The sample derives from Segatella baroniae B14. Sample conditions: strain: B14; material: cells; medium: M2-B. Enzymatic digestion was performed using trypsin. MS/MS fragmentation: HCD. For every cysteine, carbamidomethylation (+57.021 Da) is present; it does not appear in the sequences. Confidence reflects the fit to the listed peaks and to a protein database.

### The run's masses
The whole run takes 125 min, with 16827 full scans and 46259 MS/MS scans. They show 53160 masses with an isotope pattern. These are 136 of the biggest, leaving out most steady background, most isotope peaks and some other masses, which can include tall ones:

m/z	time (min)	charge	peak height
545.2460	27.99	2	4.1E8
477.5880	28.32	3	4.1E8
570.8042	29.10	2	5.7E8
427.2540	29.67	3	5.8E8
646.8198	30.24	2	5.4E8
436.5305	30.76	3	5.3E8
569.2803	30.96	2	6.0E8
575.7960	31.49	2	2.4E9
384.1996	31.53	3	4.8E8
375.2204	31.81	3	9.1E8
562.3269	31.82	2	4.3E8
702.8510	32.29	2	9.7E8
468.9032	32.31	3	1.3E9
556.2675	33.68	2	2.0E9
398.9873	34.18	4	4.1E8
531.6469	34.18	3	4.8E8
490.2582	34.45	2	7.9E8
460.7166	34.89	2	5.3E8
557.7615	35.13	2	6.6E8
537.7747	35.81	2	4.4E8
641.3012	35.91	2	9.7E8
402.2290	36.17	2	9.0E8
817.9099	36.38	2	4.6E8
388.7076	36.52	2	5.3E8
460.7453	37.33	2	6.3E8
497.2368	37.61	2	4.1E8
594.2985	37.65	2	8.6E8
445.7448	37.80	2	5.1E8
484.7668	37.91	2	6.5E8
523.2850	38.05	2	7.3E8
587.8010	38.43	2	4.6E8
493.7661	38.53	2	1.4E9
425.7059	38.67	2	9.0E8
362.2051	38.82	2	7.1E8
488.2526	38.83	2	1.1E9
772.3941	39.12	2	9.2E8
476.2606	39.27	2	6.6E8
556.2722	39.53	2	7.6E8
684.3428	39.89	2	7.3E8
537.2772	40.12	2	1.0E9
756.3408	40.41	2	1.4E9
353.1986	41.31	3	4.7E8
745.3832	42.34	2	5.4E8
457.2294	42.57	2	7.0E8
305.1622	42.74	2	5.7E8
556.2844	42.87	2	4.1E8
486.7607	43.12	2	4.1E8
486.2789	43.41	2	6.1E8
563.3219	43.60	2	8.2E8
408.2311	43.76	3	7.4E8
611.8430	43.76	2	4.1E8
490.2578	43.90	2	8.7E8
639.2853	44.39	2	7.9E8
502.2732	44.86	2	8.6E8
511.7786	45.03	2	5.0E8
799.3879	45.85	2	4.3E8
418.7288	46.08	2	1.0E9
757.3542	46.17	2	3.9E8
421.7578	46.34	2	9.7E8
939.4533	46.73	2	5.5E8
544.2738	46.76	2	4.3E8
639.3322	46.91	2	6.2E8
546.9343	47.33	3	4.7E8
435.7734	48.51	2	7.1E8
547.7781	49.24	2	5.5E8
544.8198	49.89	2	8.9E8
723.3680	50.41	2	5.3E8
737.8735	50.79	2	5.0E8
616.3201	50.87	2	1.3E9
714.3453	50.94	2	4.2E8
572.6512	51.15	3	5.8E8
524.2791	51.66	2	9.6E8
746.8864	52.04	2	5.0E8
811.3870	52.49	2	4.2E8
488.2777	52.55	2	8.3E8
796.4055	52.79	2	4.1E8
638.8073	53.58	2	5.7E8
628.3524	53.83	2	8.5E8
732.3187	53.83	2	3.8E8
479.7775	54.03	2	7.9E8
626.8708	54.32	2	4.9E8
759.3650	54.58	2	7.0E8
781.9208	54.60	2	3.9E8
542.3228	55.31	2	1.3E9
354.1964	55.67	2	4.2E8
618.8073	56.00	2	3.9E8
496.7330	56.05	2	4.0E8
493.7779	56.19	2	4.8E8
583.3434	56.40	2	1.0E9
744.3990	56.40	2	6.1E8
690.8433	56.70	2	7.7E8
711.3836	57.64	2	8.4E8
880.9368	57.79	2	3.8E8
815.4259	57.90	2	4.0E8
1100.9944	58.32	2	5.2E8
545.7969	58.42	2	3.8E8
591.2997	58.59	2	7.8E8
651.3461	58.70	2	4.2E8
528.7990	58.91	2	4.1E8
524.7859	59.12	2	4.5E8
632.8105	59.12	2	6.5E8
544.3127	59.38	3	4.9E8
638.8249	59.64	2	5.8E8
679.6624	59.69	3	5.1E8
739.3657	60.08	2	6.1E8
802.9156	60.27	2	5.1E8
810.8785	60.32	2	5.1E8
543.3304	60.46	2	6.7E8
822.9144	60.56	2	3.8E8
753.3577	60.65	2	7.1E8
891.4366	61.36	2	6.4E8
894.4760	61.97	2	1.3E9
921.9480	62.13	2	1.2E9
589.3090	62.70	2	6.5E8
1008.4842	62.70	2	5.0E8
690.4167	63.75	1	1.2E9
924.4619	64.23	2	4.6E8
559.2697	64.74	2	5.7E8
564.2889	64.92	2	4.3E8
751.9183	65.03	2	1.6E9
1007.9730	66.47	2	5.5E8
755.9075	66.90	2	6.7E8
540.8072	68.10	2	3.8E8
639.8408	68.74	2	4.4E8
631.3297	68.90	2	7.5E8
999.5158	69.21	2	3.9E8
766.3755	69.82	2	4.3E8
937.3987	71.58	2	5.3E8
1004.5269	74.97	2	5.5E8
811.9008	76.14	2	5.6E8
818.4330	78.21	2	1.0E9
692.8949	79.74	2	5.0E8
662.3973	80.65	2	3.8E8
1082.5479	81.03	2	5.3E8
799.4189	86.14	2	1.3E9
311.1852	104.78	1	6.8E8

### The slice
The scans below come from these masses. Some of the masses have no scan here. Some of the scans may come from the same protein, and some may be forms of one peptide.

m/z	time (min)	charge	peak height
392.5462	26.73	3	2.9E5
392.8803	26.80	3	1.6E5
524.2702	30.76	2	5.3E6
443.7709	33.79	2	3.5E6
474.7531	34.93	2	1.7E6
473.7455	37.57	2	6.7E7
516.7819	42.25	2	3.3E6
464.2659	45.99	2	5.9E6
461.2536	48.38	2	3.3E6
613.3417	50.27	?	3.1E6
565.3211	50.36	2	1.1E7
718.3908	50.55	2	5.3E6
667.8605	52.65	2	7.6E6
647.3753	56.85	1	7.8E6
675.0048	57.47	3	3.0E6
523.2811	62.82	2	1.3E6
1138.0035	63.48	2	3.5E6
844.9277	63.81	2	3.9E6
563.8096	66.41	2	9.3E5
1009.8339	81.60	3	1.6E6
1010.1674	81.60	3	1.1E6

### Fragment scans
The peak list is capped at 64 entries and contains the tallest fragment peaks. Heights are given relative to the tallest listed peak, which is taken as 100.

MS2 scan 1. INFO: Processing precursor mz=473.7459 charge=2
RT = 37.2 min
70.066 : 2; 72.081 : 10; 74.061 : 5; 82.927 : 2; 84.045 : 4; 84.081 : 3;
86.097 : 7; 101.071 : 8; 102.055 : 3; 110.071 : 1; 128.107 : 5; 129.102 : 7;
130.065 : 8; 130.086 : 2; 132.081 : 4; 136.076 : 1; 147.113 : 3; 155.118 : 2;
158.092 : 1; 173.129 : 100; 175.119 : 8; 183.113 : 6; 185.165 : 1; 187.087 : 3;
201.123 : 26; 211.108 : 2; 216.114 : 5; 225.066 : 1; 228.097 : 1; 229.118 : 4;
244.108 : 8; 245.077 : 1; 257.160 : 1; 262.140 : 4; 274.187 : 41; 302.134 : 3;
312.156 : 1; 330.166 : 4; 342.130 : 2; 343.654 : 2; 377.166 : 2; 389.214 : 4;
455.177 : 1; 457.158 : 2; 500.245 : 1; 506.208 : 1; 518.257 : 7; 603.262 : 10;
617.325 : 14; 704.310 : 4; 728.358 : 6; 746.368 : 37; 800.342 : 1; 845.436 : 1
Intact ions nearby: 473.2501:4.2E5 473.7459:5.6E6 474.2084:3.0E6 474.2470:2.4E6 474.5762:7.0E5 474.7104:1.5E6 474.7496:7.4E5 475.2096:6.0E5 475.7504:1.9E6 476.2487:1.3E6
Leading candidate: TVEVEDVR
Match probability: 0.99
Source protein: Multifunctional fusion protein (secD, D8DT26, Segatella baroniae)
Fragment annotation:
- immonium V, 72.081
- a1, 74.061
- immonium E-H2O, 84.045
- immonium E, 102.055
- y1-NH3, 158.092
- a2, 173.129
- y1, 175.119
- b2-H2O, 183.113
- b2, 201.123
- int. VE-H2O, 211.108
- int. VE, 229.118
- int. ED, 245.077
- y2-NH3, 257.160
- y2, 274.187
- b3-H2O, 312.156
- b3, 330.166
- y3, 389.214
- y4-H2O, 500.245
- y4, 518.257
- y5, 617.325
- y6-H2O, 728.358
- y6, 746.368
- y7, 845.436
Further peaks fit a co-eluting peptide: GWTPEDDK [z=2] - y1 147.113, b2 244.108, y2 262.140, y3 377.166, y4 506.208, y5 603.262, y6 704.310

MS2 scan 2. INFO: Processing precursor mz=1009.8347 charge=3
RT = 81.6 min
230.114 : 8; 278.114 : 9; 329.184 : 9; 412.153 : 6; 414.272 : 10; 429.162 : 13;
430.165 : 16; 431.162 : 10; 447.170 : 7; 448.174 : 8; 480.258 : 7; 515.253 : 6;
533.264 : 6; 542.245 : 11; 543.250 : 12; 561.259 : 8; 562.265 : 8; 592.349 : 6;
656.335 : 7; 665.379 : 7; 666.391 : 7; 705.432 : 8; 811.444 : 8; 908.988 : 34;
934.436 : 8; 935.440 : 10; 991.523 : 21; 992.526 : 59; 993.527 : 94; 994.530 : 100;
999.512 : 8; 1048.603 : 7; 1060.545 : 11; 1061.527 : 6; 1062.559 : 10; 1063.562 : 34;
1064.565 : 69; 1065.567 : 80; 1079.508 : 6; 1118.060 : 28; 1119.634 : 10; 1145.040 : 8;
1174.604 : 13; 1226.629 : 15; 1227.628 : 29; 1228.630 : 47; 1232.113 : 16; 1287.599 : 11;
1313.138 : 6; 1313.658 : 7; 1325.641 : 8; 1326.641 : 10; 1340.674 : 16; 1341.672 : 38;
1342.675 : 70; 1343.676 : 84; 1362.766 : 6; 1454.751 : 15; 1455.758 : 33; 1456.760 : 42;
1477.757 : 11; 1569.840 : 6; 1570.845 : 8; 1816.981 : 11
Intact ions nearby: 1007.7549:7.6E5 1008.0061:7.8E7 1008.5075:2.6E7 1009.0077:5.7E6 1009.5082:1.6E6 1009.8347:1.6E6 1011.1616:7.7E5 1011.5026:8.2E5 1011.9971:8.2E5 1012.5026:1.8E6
Leading candidate: VSTNYNIDSTDPLEDDKAETILFNALK picked at isotope +1
Match probability: 0.55
Could also be: VSTNYN[Deamidated]IDSTDPLEDDKAETILFNALK 0.30
Source protein: Multifunctional fusion protein (secD, D8DT26, Segatella baroniae)
Fragment annotation for the first candidate:
- y5, 592.349
- y6, 705.432
- y16²⁺, 908.988
- y9, 1048.603
- y19²⁺, 1060.545
- y20²⁺, 1118.060
- y10, 1119.634
- y21²⁺, 1174.604
- y23²⁺, 1313.138
- y12, 1362.766
- y16, 1816.981

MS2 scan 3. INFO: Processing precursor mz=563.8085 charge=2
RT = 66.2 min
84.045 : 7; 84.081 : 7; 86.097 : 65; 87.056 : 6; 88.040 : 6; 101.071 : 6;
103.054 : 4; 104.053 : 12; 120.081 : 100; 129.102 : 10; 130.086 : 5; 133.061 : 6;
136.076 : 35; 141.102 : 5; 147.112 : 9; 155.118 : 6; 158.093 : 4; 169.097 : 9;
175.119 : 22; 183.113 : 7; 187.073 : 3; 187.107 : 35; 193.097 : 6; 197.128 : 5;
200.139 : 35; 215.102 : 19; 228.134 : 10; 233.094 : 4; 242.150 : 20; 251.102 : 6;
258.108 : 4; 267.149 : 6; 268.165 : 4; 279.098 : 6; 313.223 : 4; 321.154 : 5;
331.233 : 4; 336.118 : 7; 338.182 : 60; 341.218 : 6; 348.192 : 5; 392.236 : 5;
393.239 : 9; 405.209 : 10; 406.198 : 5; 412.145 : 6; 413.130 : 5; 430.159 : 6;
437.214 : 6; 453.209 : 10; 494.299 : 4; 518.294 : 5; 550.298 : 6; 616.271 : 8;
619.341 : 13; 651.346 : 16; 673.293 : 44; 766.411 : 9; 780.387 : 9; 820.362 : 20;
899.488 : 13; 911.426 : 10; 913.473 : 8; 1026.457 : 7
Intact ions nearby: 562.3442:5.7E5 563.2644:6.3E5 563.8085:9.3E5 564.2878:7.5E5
Leading candidate: NIYELYALK
Match probability: 0.95
Source protein: Multifunctional fusion protein (secD, D8DT26, Segatella baroniae)
Fragment annotation:
- immonium E-H2O, 84.045
- immonium K-NH3, 84.081
- immonium L/I, 86.097
- a1, 87.056
- y1-H2O, 129.102
- y1-NH3, 130.086
- immonium Y, 136.076
- y1, 147.112
- a2, 200.139
- b2, 228.134
- y3-H2O, 313.223
- y3, 331.233
- int. LYA, 348.192
- int. IYE, 406.198
- y4, 494.299
- y7, 899.488
Further peaks fit a co-eluting peptide: DVFFTIGSNK [z=2] - b2 215.102, y4 405.209, y5 518.294, y6 619.341, y7 766.411, b7 780.387, y8 913.473

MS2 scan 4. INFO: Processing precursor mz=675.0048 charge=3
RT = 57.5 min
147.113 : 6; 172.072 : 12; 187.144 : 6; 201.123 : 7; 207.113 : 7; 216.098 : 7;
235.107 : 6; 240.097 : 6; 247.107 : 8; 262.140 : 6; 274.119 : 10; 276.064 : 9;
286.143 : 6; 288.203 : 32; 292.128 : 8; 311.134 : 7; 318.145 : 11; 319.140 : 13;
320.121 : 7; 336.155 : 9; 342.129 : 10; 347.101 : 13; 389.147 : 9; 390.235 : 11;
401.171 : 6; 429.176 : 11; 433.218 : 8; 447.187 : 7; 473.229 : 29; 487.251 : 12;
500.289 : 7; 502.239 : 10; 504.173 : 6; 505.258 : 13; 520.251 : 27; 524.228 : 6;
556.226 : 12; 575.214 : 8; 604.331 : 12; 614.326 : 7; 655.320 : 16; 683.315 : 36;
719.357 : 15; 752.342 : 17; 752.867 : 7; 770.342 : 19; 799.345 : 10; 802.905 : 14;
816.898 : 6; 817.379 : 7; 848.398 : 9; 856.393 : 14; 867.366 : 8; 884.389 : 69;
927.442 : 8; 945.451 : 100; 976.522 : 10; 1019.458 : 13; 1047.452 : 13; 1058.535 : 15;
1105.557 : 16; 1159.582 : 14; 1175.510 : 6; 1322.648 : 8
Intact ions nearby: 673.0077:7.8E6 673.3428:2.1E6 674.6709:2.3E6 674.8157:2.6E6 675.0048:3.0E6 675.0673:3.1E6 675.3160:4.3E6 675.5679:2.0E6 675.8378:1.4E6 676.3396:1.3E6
Leading candidate: GNFVSQANVESFKNPDIR picked at isotope +1
Match probability: 0.90
Source protein: Multifunctional fusion protein (secD, D8DT26, Segatella baroniae)
Fragment annotation:
- b2, 172.072
- y2, 288.203
- b3, 319.140
- y5, 614.326
- b14-H2O²⁺, 752.867
- y14²⁺, 802.905
- y8, 976.522
- y9, 1105.557

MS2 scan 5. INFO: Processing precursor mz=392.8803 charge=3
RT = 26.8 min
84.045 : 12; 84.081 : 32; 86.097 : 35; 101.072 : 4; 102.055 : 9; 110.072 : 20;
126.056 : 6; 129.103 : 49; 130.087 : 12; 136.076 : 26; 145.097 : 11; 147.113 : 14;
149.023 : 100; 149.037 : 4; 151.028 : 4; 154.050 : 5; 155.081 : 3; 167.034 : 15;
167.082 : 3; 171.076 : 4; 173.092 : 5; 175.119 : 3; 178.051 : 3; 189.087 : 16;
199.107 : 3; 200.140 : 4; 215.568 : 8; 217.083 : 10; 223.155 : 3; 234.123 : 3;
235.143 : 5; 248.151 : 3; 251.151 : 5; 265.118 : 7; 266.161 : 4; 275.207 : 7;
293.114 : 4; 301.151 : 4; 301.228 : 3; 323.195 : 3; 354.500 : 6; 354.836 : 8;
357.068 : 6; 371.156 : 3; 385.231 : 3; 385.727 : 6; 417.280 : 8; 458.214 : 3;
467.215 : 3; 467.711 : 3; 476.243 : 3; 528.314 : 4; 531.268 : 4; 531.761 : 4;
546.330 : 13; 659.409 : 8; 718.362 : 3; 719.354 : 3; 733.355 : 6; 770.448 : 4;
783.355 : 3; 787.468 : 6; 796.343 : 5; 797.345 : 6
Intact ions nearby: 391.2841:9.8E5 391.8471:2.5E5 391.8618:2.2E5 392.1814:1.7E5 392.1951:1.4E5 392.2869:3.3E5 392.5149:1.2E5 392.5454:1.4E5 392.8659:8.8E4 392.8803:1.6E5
Leading candidate: SETAQIEAAKK picked at isotope +1
Match probability: 0.99
Source protein: Multifunctional fusion protein (secD, D8DT26, Segatella baroniae)
Fragment annotation:
- immonium E-H2O, 84.045
- immonium K-NH3, 84.081
- immonium L/I, 86.097
- immonium Q, 101.072
- immonium E, 102.055
- y1-H2O, 129.103
- y1-NH3, 130.087
- y1, 147.113
- a2, 189.087
- b2, 217.083
- y2, 275.207
- int. TAQ, 301.151
- b4-H2O, 371.156
- y7-H2O²⁺, 385.231
- y7-NH3²⁺, 385.727
- y4, 417.280
- y5-H2O, 528.314
- y5, 546.330
- y6, 659.409
- y7-NH3, 770.448
- y7, 787.468

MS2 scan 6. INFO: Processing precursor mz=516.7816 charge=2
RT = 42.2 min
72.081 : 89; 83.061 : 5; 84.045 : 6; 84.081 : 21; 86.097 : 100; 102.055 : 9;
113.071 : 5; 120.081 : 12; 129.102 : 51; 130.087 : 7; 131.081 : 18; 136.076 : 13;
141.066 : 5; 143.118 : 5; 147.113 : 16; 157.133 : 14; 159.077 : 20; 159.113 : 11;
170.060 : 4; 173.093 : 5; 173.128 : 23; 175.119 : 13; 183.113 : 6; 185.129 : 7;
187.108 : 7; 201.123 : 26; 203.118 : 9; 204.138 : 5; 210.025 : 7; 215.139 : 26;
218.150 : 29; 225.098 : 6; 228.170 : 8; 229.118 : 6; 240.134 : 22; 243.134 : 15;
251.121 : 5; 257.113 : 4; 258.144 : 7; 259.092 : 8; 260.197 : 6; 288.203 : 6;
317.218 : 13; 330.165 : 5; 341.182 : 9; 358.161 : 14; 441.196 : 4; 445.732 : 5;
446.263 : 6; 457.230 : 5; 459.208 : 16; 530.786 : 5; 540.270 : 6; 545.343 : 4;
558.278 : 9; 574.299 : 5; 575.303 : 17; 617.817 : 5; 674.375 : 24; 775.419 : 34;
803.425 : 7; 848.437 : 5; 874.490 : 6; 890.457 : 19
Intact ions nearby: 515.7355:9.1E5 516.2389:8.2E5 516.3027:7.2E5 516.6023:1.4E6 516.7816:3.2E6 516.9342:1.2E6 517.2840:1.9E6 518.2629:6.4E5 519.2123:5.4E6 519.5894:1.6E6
Leading candidate: ASVTVEEVKA
Match probability: 0.99
Source protein: Multifunctional fusion protein (secD, D8DT26, Segatella baroniae)
Fragment annotation:
- immonium V, 72.081
- immonium E-H2O, 84.045
- immonium K-NH3, 84.081
- immonium E, 102.055
- a2, 131.081
- b2-H2O, 141.066
- b2, 159.077
- y2-NH3, 201.123
- y2, 218.150
- b3-H2O, 240.134
- b3, 258.144
- y3, 317.218
- int. TVE, 330.165
- b4-H2O, 341.182
- int. VEE, 358.161
- y4, 446.263
- int. VEEV, 457.230
- int. TVEE, 459.208
- y5-NH3, 558.278
- y5, 575.303
- y6, 674.375
- y7, 775.419
- y8, 874.490

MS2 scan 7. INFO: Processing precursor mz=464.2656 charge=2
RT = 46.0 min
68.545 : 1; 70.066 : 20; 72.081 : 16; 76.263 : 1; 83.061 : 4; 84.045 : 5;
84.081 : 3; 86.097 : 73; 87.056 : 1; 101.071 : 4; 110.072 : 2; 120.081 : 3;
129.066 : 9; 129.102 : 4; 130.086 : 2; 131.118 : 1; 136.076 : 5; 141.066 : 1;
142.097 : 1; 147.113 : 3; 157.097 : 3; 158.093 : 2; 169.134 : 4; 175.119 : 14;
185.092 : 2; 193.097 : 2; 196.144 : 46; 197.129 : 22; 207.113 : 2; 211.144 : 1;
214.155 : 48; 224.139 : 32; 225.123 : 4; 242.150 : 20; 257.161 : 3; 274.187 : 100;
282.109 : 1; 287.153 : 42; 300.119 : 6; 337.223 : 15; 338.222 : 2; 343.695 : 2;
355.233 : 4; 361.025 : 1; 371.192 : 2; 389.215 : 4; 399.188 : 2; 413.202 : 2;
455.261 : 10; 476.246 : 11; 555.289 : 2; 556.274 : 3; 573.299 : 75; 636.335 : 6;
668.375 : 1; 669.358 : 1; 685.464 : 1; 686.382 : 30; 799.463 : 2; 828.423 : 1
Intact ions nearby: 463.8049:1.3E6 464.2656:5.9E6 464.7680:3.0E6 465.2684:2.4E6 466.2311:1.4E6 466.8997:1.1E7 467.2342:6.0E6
Leading candidate: QILPSDVR
Match probability: 0.99
Source protein: Multifunctional fusion protein (secD, D8DT26, Segatella baroniae)
Fragment annotation:
- immonium P, 70.066
- immonium V, 72.081
- immonium Q-NH3, 84.045
- immonium L/I, 86.097
- a1, 101.071
- int. PS-CO, 157.097
- y1-NH3, 158.093
- y1, 175.119
- int. PS, 185.092
- int. LP, 211.144
- a2, 214.155
- b2-H2O, 224.139
- b2-NH3, 225.123
- b2, 242.150
- y2-NH3, 257.161
- y2, 274.187
- int. PSD-H2O, 282.109
- y5²⁺, 287.153
- int. PSD, 300.119
- b3-H2O, 337.223
- y6²⁺, 343.695
- b3, 355.233
- y3, 389.215
- int. PSDV, 399.188
- int. LPSD, 413.202
- parent-H2O²⁺, 455.261
- y4, 476.246
- y5-H2O, 555.289
- y5-NH3, 556.274
- y5, 573.299
- b6-H2O, 636.335
- y6-H2O, 668.375
- y6-NH3, 669.358
- y6, 686.382
- y7, 799.463

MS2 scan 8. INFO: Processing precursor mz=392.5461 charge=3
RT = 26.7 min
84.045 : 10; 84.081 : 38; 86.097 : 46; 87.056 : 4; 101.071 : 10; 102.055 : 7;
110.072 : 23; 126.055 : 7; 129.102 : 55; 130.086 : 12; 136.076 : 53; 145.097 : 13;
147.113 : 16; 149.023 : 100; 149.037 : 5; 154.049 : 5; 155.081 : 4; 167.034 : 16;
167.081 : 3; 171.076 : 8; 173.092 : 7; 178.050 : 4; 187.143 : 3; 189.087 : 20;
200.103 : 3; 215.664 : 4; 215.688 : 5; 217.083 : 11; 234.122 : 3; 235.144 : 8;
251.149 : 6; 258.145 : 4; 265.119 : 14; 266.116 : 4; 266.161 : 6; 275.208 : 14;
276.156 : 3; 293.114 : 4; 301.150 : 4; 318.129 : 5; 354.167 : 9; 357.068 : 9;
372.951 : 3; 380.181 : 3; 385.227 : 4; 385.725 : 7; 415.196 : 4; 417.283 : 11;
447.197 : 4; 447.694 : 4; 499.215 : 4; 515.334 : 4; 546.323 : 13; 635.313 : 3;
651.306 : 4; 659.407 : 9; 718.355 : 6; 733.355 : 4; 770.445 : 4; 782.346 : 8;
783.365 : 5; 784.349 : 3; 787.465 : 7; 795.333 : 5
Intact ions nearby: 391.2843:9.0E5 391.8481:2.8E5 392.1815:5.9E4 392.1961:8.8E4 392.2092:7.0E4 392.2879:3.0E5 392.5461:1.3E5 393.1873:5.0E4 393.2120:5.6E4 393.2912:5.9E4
Leading candidate: SETAQIEAAKK
Match probability: 0.99
Source protein: Multifunctional fusion protein (secD, D8DT26, Segatella baroniae)
Fragment annotation:
- immonium E-H2O, 84.045
- immonium K-NH3, 84.081
- immonium L/I, 86.097
- immonium Q, 101.071
- immonium E, 102.055
- y1-H2O, 129.102
- y1-NH3, 130.086
- y1, 147.113
- a2, 189.087
- b2, 217.083
- y2, 275.208
- int. TAQ, 301.150
- b3, 318.129
- y7-H2O²⁺, 385.227
- y7-NH3²⁺, 385.725
- y4, 417.283
- b5-H2O, 499.215
- y5, 546.323
- y6, 659.407
- y7-NH3, 770.445
- y7, 787.465

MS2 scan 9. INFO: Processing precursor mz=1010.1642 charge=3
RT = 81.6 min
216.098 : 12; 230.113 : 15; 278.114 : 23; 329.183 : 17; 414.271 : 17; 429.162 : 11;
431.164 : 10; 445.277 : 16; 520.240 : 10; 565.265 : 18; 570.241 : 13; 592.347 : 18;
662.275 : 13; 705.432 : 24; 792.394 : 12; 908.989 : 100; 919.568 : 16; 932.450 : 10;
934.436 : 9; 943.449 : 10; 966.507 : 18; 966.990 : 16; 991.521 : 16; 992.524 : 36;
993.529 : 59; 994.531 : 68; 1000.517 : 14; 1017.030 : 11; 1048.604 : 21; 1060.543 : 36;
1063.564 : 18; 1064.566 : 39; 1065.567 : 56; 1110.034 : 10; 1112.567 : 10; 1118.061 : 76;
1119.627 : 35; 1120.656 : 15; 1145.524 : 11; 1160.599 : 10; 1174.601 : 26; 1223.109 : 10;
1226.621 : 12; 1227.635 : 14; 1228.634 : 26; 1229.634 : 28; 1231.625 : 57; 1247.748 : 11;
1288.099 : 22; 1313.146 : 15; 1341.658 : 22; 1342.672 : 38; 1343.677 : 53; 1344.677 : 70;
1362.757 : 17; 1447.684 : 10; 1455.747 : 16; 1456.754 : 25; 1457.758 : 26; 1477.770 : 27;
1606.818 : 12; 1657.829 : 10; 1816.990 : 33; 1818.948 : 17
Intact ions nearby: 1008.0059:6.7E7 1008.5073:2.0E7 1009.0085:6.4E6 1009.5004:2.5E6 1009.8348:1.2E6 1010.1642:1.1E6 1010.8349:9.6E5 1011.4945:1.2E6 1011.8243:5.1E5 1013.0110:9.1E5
Leading candidate: VSTNYNIDSTDPLEDDKAETILFNALK picked at isotope +2
Match probability: 0.99
Source protein: Multifunctional fusion protein (secD, D8DT26, Segatella baroniae)
Fragment annotation:
- int. TN, 216.098
- int. NY, 278.114
- int. KAE, 329.183
- y4, 445.277
- b5, 565.265
- int. PLEDD, 570.241
- y5, 592.347
- b6-NH3, 662.275
- y6, 705.432
- b7, 792.394
- y16²⁺, 908.989
- y8, 919.568
- y17²⁺, 966.507
- y18²⁺, 1017.030
- y9, 1048.604
- y19²⁺, 1060.543
- y20²⁺, 1118.061
- y10, 1119.627
- y21²⁺, 1174.601
- y22-NH3²⁺, 1223.109
- y22²⁺, 1231.625
- y11, 1247.748
- y23²⁺, 1313.146
- y12, 1362.757
- y14, 1606.818
- y16, 1816.990

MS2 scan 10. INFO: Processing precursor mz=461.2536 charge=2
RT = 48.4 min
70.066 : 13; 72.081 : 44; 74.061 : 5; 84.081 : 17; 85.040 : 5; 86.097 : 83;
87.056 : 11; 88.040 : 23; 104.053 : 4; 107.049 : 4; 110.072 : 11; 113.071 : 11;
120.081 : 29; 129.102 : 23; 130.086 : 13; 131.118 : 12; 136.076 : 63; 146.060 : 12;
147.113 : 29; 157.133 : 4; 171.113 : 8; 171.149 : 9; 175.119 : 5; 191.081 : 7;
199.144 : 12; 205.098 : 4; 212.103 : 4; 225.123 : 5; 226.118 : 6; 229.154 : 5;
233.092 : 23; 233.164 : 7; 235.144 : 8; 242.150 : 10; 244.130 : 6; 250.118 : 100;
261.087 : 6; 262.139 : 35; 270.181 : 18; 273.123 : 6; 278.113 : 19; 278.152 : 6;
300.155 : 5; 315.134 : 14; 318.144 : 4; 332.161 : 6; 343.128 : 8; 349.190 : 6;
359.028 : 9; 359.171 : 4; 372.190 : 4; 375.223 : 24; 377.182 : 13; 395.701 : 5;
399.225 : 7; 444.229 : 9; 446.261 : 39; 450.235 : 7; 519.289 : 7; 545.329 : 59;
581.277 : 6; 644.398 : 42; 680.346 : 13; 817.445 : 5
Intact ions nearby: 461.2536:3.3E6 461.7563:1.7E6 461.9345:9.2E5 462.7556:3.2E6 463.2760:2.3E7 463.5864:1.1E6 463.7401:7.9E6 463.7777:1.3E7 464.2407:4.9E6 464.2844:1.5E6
Leading candidate: NYVVALDK
Match probability: 0.99
Source protein: Multifunctional fusion protein (secD, D8DT26, Segatella baroniae)
Fragment annotation:
- immonium V, 72.081
- immonium K-NH3, 84.081
- immonium L/I, 86.097
- a1, 87.056
- immonium D, 88.040
- y1-H2O, 129.102
- y1-NH3, 130.086
- immonium Y, 136.076
- y1, 147.113
- int. VA, 171.113
- int. VV-CO, 171.149
- int. VV, 199.144
- y2-H2O, 244.130
- a2, 250.118
- b2-NH3, 261.087
- y2, 262.139
- int. VVA, 270.181
- b2, 278.113
- int. ALD, 300.155
- a3, 349.190
- b3-H2O, 359.171
- y3, 375.223
- b3, 377.182
- int. VALD, 399.225
- y4, 446.261
- y5, 545.329
- y6, 644.398

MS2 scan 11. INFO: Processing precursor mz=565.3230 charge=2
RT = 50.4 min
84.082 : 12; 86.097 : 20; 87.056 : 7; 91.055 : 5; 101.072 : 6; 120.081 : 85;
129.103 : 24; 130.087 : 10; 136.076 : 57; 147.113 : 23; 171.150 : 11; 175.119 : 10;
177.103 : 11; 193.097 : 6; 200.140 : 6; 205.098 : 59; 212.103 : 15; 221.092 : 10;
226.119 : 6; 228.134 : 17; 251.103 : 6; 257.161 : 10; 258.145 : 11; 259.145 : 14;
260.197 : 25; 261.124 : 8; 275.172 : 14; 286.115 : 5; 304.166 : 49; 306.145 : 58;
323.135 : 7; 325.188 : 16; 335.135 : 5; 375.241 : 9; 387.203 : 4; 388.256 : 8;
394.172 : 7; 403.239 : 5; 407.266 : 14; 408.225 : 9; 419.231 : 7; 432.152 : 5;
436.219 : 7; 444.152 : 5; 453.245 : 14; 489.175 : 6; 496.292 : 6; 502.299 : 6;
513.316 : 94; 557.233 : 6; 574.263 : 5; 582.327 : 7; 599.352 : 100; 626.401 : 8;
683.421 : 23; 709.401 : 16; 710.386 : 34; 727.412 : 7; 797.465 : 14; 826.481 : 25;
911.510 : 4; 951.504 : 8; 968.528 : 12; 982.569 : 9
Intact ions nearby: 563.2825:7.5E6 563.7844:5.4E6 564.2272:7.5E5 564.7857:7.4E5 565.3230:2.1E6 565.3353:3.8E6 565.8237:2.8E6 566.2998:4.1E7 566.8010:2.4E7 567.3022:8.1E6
Leading candidate: FGVVQPNIQK
Match probability: 0.99
Source protein: Multifunctional fusion protein (secD, D8DT26, Segatella baroniae)
Fragment annotation:
- immonium K-NH3, 84.082
- immonium L/I, 86.097
- immonium N, 87.056
- immonium Q, 101.072
- immonium F, 120.081
- y1-H2O, 129.103
- y1-NH3, 130.087
- y1, 147.113
- a2, 177.103
- int. VQ-CO, 200.140
- b2, 205.098
- int. PN, 212.103
- int. QP, 226.119
- int. VQ, 228.134
- y2-H2O, 257.161
- y2-NH3, 258.145
- y2, 275.172
- b3, 304.166
- int. VQP, 325.188
- a4, 375.241
- y3, 388.256
- b4, 403.239
- int. QPNI, 453.245
- y4, 502.299
- y5-NH3, 582.327
- y5, 599.352
- y6-NH3, 710.386
- y6, 727.412
- y7, 826.481
- y9, 982.569
Further peaks fit a co-eluting peptide: YGNNGLPQLR [z=2] - y1 175.119, b2 221.092, b3 335.135, y4 513.316, y5 626.401, y6 683.421, y7 797.465, y8 911.510, y9 968.528

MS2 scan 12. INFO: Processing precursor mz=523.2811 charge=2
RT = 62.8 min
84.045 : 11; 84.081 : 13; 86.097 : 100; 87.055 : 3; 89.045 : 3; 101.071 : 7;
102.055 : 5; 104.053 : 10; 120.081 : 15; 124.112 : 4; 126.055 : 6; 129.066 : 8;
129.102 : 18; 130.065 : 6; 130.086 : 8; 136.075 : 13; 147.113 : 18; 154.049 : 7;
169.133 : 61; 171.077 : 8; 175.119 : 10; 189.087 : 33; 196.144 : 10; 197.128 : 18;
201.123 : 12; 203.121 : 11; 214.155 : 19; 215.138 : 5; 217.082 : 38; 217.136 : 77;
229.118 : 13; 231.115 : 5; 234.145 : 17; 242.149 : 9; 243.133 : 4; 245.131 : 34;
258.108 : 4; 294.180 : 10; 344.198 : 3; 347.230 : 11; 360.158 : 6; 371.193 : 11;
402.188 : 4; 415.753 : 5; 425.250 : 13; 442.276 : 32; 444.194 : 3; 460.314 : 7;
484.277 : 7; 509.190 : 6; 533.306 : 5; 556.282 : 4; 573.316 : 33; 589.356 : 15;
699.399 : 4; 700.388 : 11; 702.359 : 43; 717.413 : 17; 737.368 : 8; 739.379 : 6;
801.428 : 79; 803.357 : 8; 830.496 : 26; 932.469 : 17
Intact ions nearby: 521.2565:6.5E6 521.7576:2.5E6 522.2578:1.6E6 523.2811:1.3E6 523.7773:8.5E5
Leading candidate: IMVEMPGIR
Match probability: 0.99
Source protein: Multifunctional fusion protein (secD, D8DT26, Segatella baroniae)
Fragment annotation:
- immonium E-H2O, 84.045
- immonium L/I, 86.097
- immonium E, 102.055
- immonium M, 104.053
- y1, 175.119
- int. VE-CO, 201.123
- int. MV-CO, 203.121
- a2, 217.136
- int. VE, 229.118
- int. MV, 231.115
- b2, 245.131
- b3, 344.198
- int. MVE, 360.158
- y4-NH3, 425.250
- y4, 442.276
- y5, 573.316
- y6, 702.359
- y7, 801.428
- y8, 932.469

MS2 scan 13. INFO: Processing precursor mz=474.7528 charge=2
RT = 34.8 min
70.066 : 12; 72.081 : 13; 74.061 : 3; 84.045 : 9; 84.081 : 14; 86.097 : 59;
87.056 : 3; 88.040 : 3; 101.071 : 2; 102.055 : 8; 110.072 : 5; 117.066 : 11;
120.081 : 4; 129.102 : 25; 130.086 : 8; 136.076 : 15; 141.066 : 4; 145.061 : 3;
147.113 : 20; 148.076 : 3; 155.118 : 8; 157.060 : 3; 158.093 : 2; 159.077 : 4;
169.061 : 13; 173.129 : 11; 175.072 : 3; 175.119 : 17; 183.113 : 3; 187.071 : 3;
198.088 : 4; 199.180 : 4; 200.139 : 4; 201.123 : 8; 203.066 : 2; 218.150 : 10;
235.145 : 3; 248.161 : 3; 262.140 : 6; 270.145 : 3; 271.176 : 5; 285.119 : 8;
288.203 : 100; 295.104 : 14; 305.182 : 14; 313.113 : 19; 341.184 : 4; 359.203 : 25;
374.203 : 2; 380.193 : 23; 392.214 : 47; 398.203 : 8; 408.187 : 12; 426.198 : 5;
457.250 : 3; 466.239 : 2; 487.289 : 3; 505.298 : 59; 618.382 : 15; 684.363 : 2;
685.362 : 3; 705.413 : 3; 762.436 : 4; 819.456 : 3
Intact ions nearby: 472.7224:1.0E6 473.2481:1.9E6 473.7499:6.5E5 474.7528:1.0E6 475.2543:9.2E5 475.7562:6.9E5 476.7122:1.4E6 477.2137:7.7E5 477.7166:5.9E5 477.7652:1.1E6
Leading candidate: EGGSIISSAK
Match probability: 0.99
Source protein: Multifunctional fusion protein (secD, D8DT26, Segatella baroniae)
Fragment annotation:
- immonium E-H2O, 84.045
- immonium K-NH3, 84.081
- immonium L/I, 86.097
- a1, 102.055
- int. GS-CO, 117.066
- y1-H2O, 129.102
- y1-NH3, 130.086
- int. GS, 145.061
- y1, 147.113
- int. SS-H2O, 157.060
- a2, 159.077
- b2-H2O, 169.061
- int. SS, 175.072
- b2, 187.071
- y2-H2O, 200.139
- y2-NH3, 201.123
- y2, 218.150
- y3, 305.182
- b4-H2O, 313.113
- y4-H2O, 374.203
- y4, 392.214
- b5-H2O, 426.198
- parent-NH3²⁺, 466.239
- y5-H2O, 487.289
- y5, 505.298
- y6, 618.382
- y7, 705.413
- y8, 762.436
- y9, 819.456

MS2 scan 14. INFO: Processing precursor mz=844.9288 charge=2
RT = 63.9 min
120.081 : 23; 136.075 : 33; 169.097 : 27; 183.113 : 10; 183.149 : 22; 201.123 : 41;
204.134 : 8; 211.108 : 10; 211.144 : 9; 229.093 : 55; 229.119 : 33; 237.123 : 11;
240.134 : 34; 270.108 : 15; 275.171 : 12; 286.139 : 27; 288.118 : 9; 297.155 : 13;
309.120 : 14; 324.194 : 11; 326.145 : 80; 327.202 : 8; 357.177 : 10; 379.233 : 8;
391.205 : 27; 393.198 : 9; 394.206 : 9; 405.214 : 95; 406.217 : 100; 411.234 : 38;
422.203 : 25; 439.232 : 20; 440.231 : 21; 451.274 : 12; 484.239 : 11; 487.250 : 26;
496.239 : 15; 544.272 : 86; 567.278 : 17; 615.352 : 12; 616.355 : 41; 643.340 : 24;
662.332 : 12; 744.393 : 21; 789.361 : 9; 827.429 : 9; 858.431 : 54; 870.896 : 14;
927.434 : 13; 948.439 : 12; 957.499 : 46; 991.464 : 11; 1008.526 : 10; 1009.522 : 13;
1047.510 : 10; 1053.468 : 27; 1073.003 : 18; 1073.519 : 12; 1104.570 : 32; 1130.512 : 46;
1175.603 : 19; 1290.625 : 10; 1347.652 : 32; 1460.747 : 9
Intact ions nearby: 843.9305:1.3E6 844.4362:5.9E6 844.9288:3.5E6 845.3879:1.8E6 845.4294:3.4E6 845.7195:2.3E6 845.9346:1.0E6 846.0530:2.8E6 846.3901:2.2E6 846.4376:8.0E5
Leading candidate: EVLGDAFVNTVGPDAGK
Match probability: 0.99
Source protein: Multifunctional fusion protein (secD, D8DT26, Segatella baroniae)
Fragment annotation:
- immonium F, 120.081
- a2, 201.123
- y2, 204.134
- b2-H2O, 211.108
- b2, 229.119
- int. GPD, 270.108
- y3, 275.171
- int. LGD, 286.139
- b3-H2O, 324.194
- int. LGDA, 357.177
- y5, 487.250
- b5-H2O, 496.239
- y6, 544.272
- b6-H2O, 567.278
- y7, 643.340
- y8, 744.393
- y9, 858.431
- y10, 957.499
- y11, 1104.570
- y12, 1175.603
- y13, 1290.625
- y14, 1347.652
- y15, 1460.747

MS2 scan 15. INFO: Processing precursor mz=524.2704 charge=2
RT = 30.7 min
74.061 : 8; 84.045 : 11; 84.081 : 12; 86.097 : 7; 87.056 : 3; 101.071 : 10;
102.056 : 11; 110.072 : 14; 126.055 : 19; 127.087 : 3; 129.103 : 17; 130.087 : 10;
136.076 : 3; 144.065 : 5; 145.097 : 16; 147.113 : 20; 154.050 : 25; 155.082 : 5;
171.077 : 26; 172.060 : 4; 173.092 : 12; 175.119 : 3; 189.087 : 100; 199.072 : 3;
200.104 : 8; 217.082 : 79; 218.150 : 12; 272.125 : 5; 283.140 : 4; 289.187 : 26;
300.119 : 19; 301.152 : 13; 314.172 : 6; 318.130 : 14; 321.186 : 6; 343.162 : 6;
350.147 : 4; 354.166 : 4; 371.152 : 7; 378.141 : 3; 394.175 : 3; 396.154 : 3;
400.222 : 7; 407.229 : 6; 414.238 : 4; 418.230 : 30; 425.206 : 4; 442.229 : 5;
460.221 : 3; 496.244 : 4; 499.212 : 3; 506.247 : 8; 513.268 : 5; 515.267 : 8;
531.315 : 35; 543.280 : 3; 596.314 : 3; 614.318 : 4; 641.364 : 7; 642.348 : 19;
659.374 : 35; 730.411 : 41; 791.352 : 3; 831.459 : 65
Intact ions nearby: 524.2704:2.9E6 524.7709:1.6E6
Relative to scan 8, this peptide measures about 128.09 Da lighter. Shared peaks include scan 8's b2, b3 and y1. Shifted by that mass: that scan's y4 to 289.187 (y3 here), y5 to 418.230 (y4 here), y6 to 531.315 (y5 here), y7 to 659.374 (y6 here).
Leading candidate: SETAQIEAAK
Match probability: 0.99
Source protein: Multifunctional fusion protein (secD, D8DT26, Segatella baroniae)
Fragment annotation:
- immonium T, 74.061
- immonium E-H2O, 84.045
- immonium K-NH3, 84.081
- immonium L/I, 86.097
- immonium Q, 101.071
- immonium E, 102.056
- y1-H2O, 129.103
- y1-NH3, 130.087
- int. TA-CO, 145.097
- y1, 147.113
- int. TA-H2O, 155.082
- int. TA, 173.092
- a2, 189.087
- b2-H2O, 199.072
- int. AQ, 200.104
- b2, 217.082
- y2, 218.150
- int. EAA, 272.125
- int. TAQ-H2O, 283.140
- y3, 289.187
- b3-H2O, 300.119
- int. TAQ, 301.152
- int. IEA, 314.172
- b3, 318.130
- y6-H2O²⁺, 321.186
- y4-H2O, 400.222
- y8-H2O²⁺, 407.229
- int. TAQI, 414.238
- y4, 418.230
- int. AQIE, 442.229
- b5-H2O, 499.212
- parent-H2O²⁺, 515.267
- y5, 531.315
- y6-H2O, 641.364
- y6-NH3, 642.348
- y6, 659.374
- y7, 730.411
- y8, 831.459

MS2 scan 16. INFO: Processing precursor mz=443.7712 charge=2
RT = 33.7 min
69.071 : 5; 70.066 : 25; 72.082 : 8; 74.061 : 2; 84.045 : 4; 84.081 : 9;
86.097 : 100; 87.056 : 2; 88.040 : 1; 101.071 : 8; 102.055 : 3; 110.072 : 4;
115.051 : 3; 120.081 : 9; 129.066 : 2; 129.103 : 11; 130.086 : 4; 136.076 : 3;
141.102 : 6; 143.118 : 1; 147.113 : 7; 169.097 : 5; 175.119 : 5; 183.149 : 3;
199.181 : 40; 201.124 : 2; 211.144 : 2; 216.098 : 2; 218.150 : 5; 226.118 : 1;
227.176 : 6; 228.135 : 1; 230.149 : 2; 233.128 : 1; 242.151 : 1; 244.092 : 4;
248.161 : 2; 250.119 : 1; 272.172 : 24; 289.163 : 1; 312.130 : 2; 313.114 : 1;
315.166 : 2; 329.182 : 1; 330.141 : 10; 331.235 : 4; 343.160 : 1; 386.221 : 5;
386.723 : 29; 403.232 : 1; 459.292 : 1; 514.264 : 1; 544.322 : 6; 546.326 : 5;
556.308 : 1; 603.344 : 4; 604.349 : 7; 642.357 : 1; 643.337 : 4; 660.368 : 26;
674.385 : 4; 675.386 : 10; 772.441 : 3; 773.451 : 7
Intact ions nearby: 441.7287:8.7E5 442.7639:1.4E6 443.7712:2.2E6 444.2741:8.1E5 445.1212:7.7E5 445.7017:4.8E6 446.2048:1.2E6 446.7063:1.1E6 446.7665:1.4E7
Leading candidate: IINSQIAK
Match probability: 0.99
Source protein: Multifunctional fusion protein (secD, D8DT26, Segatella baroniae)
Fragment annotation:
- immonium Q-NH3, 84.045
- immonium K-NH3, 84.081
- immonium L/I, 86.097
- immonium N, 87.056
- immonium Q, 101.071
- y1-H2O, 129.103
- y1-NH3, 130.086
- y1, 147.113
- a2, 199.181
- y2-NH3, 201.124
- int. SQ, 216.098
- y2, 218.150
- b2, 227.176
- int. IN, 228.135
- y4²⁺, 230.149
- int. QI, 242.151
- int. NSQ-H2O, 312.130
- int. INS, 315.166
- int. SQI, 329.182
- int. NSQ, 330.141
- y3, 331.235
- y4, 459.292
- y5, 546.326
- b5, 556.308
- y6-H2O, 642.357
- y6-NH3, 643.337
- y6, 660.368
- y7, 773.451
Further peaks fit a co-eluting peptide: GGEVVGVGGR [z=2] - b2 115.051, y1 175.119, b3 244.092, y3 289.163, b4 343.160, y6 544.322

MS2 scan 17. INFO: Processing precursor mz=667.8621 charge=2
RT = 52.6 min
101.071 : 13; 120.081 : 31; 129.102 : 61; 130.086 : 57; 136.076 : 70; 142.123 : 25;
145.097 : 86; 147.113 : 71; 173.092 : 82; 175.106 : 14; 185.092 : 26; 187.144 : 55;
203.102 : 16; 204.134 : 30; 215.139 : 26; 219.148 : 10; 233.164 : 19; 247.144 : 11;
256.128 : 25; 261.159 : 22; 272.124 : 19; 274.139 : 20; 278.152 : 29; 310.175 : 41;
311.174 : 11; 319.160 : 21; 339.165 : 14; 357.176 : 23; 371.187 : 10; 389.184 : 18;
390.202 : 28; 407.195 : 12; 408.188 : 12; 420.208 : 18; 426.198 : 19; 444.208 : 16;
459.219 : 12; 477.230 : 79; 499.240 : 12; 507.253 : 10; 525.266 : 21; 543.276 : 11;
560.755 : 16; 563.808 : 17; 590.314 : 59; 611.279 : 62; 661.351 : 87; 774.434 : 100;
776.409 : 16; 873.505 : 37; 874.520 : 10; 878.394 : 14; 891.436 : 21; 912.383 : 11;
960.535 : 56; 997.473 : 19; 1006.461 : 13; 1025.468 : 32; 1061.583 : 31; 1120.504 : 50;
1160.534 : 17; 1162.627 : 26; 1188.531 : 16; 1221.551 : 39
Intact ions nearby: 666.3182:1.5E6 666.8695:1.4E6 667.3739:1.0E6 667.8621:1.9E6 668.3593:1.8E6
Leading candidate: TATTSVIALGTDGK
Match probability: 0.99
Source protein: Multifunctional fusion protein (secD, D8DT26, Segatella baroniae)
Fragment annotation:
- y1-H2O, 129.102
- y1-NH3, 130.086
- a2, 145.097
- y1, 147.113
- b2, 173.092
- int. TT-CO, 175.106
- int. TT-H2O, 185.092
- int. TT, 203.102
- y2, 204.134
- b3-H2O, 256.128
- b3, 274.139
- y3, 319.160
- b4-H2O, 357.176
- y4, 420.208
- b5-H2O, 444.208
- y5-H2O, 459.219
- y5, 477.230
- b6-H2O, 543.276
- y6, 590.314
- y7, 661.351
- y8, 774.434
- y9, 873.505
- y10, 960.535
- y11, 1061.583
- y12, 1162.627

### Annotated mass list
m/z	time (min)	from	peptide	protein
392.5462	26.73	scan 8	SETAQIEAAKK	secD
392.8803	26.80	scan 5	SETAQIEAAKK picked at isotope +1	secD
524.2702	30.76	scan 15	SETAQIEAAK	secD
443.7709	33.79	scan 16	IINSQIAK	secD
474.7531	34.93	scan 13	EGGSIISSAK	secD
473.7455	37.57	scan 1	TVEVEDVR	secD
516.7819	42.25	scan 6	ASVTVEEVKA	secD
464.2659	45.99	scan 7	QILPSDVR	secD
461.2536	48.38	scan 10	NYVVALDK	secD
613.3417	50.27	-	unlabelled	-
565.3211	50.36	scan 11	FGVVQPNIQK	secD
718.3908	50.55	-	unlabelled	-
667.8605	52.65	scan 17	TATTSVIALGTDGK	secD
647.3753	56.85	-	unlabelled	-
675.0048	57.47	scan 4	GNFVSQANVESFKNPDIR picked at isotope +1	secD
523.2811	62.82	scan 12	IMVEMPGIR	secD
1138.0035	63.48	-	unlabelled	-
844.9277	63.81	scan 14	EVLGDAFVNTVGPDAGK	secD
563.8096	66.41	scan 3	NIYELYALK	secD
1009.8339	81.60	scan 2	VSTNYNIDSTDPLEDDKAETILFNALK picked at isotope +1 (uncertain)	secD
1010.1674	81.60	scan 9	VSTNYNIDSTDPLEDDKAETILFNALK picked at isotope +2	secD

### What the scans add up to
- Scans 1, 2, 3, 4, 5, 6, 7, 8, 9, 10, 11, 12, 13, 14, 15, 16 and 17: 15 peptides of Multifunctional fusion protein (secD, D8DT26, Segatella baroniae). These scans cover residues 184-193, 201-209, 290-300, 333-348, 363-371, 711-757, 761-787, 789-816 and 1005-1014 of its 1014 residues.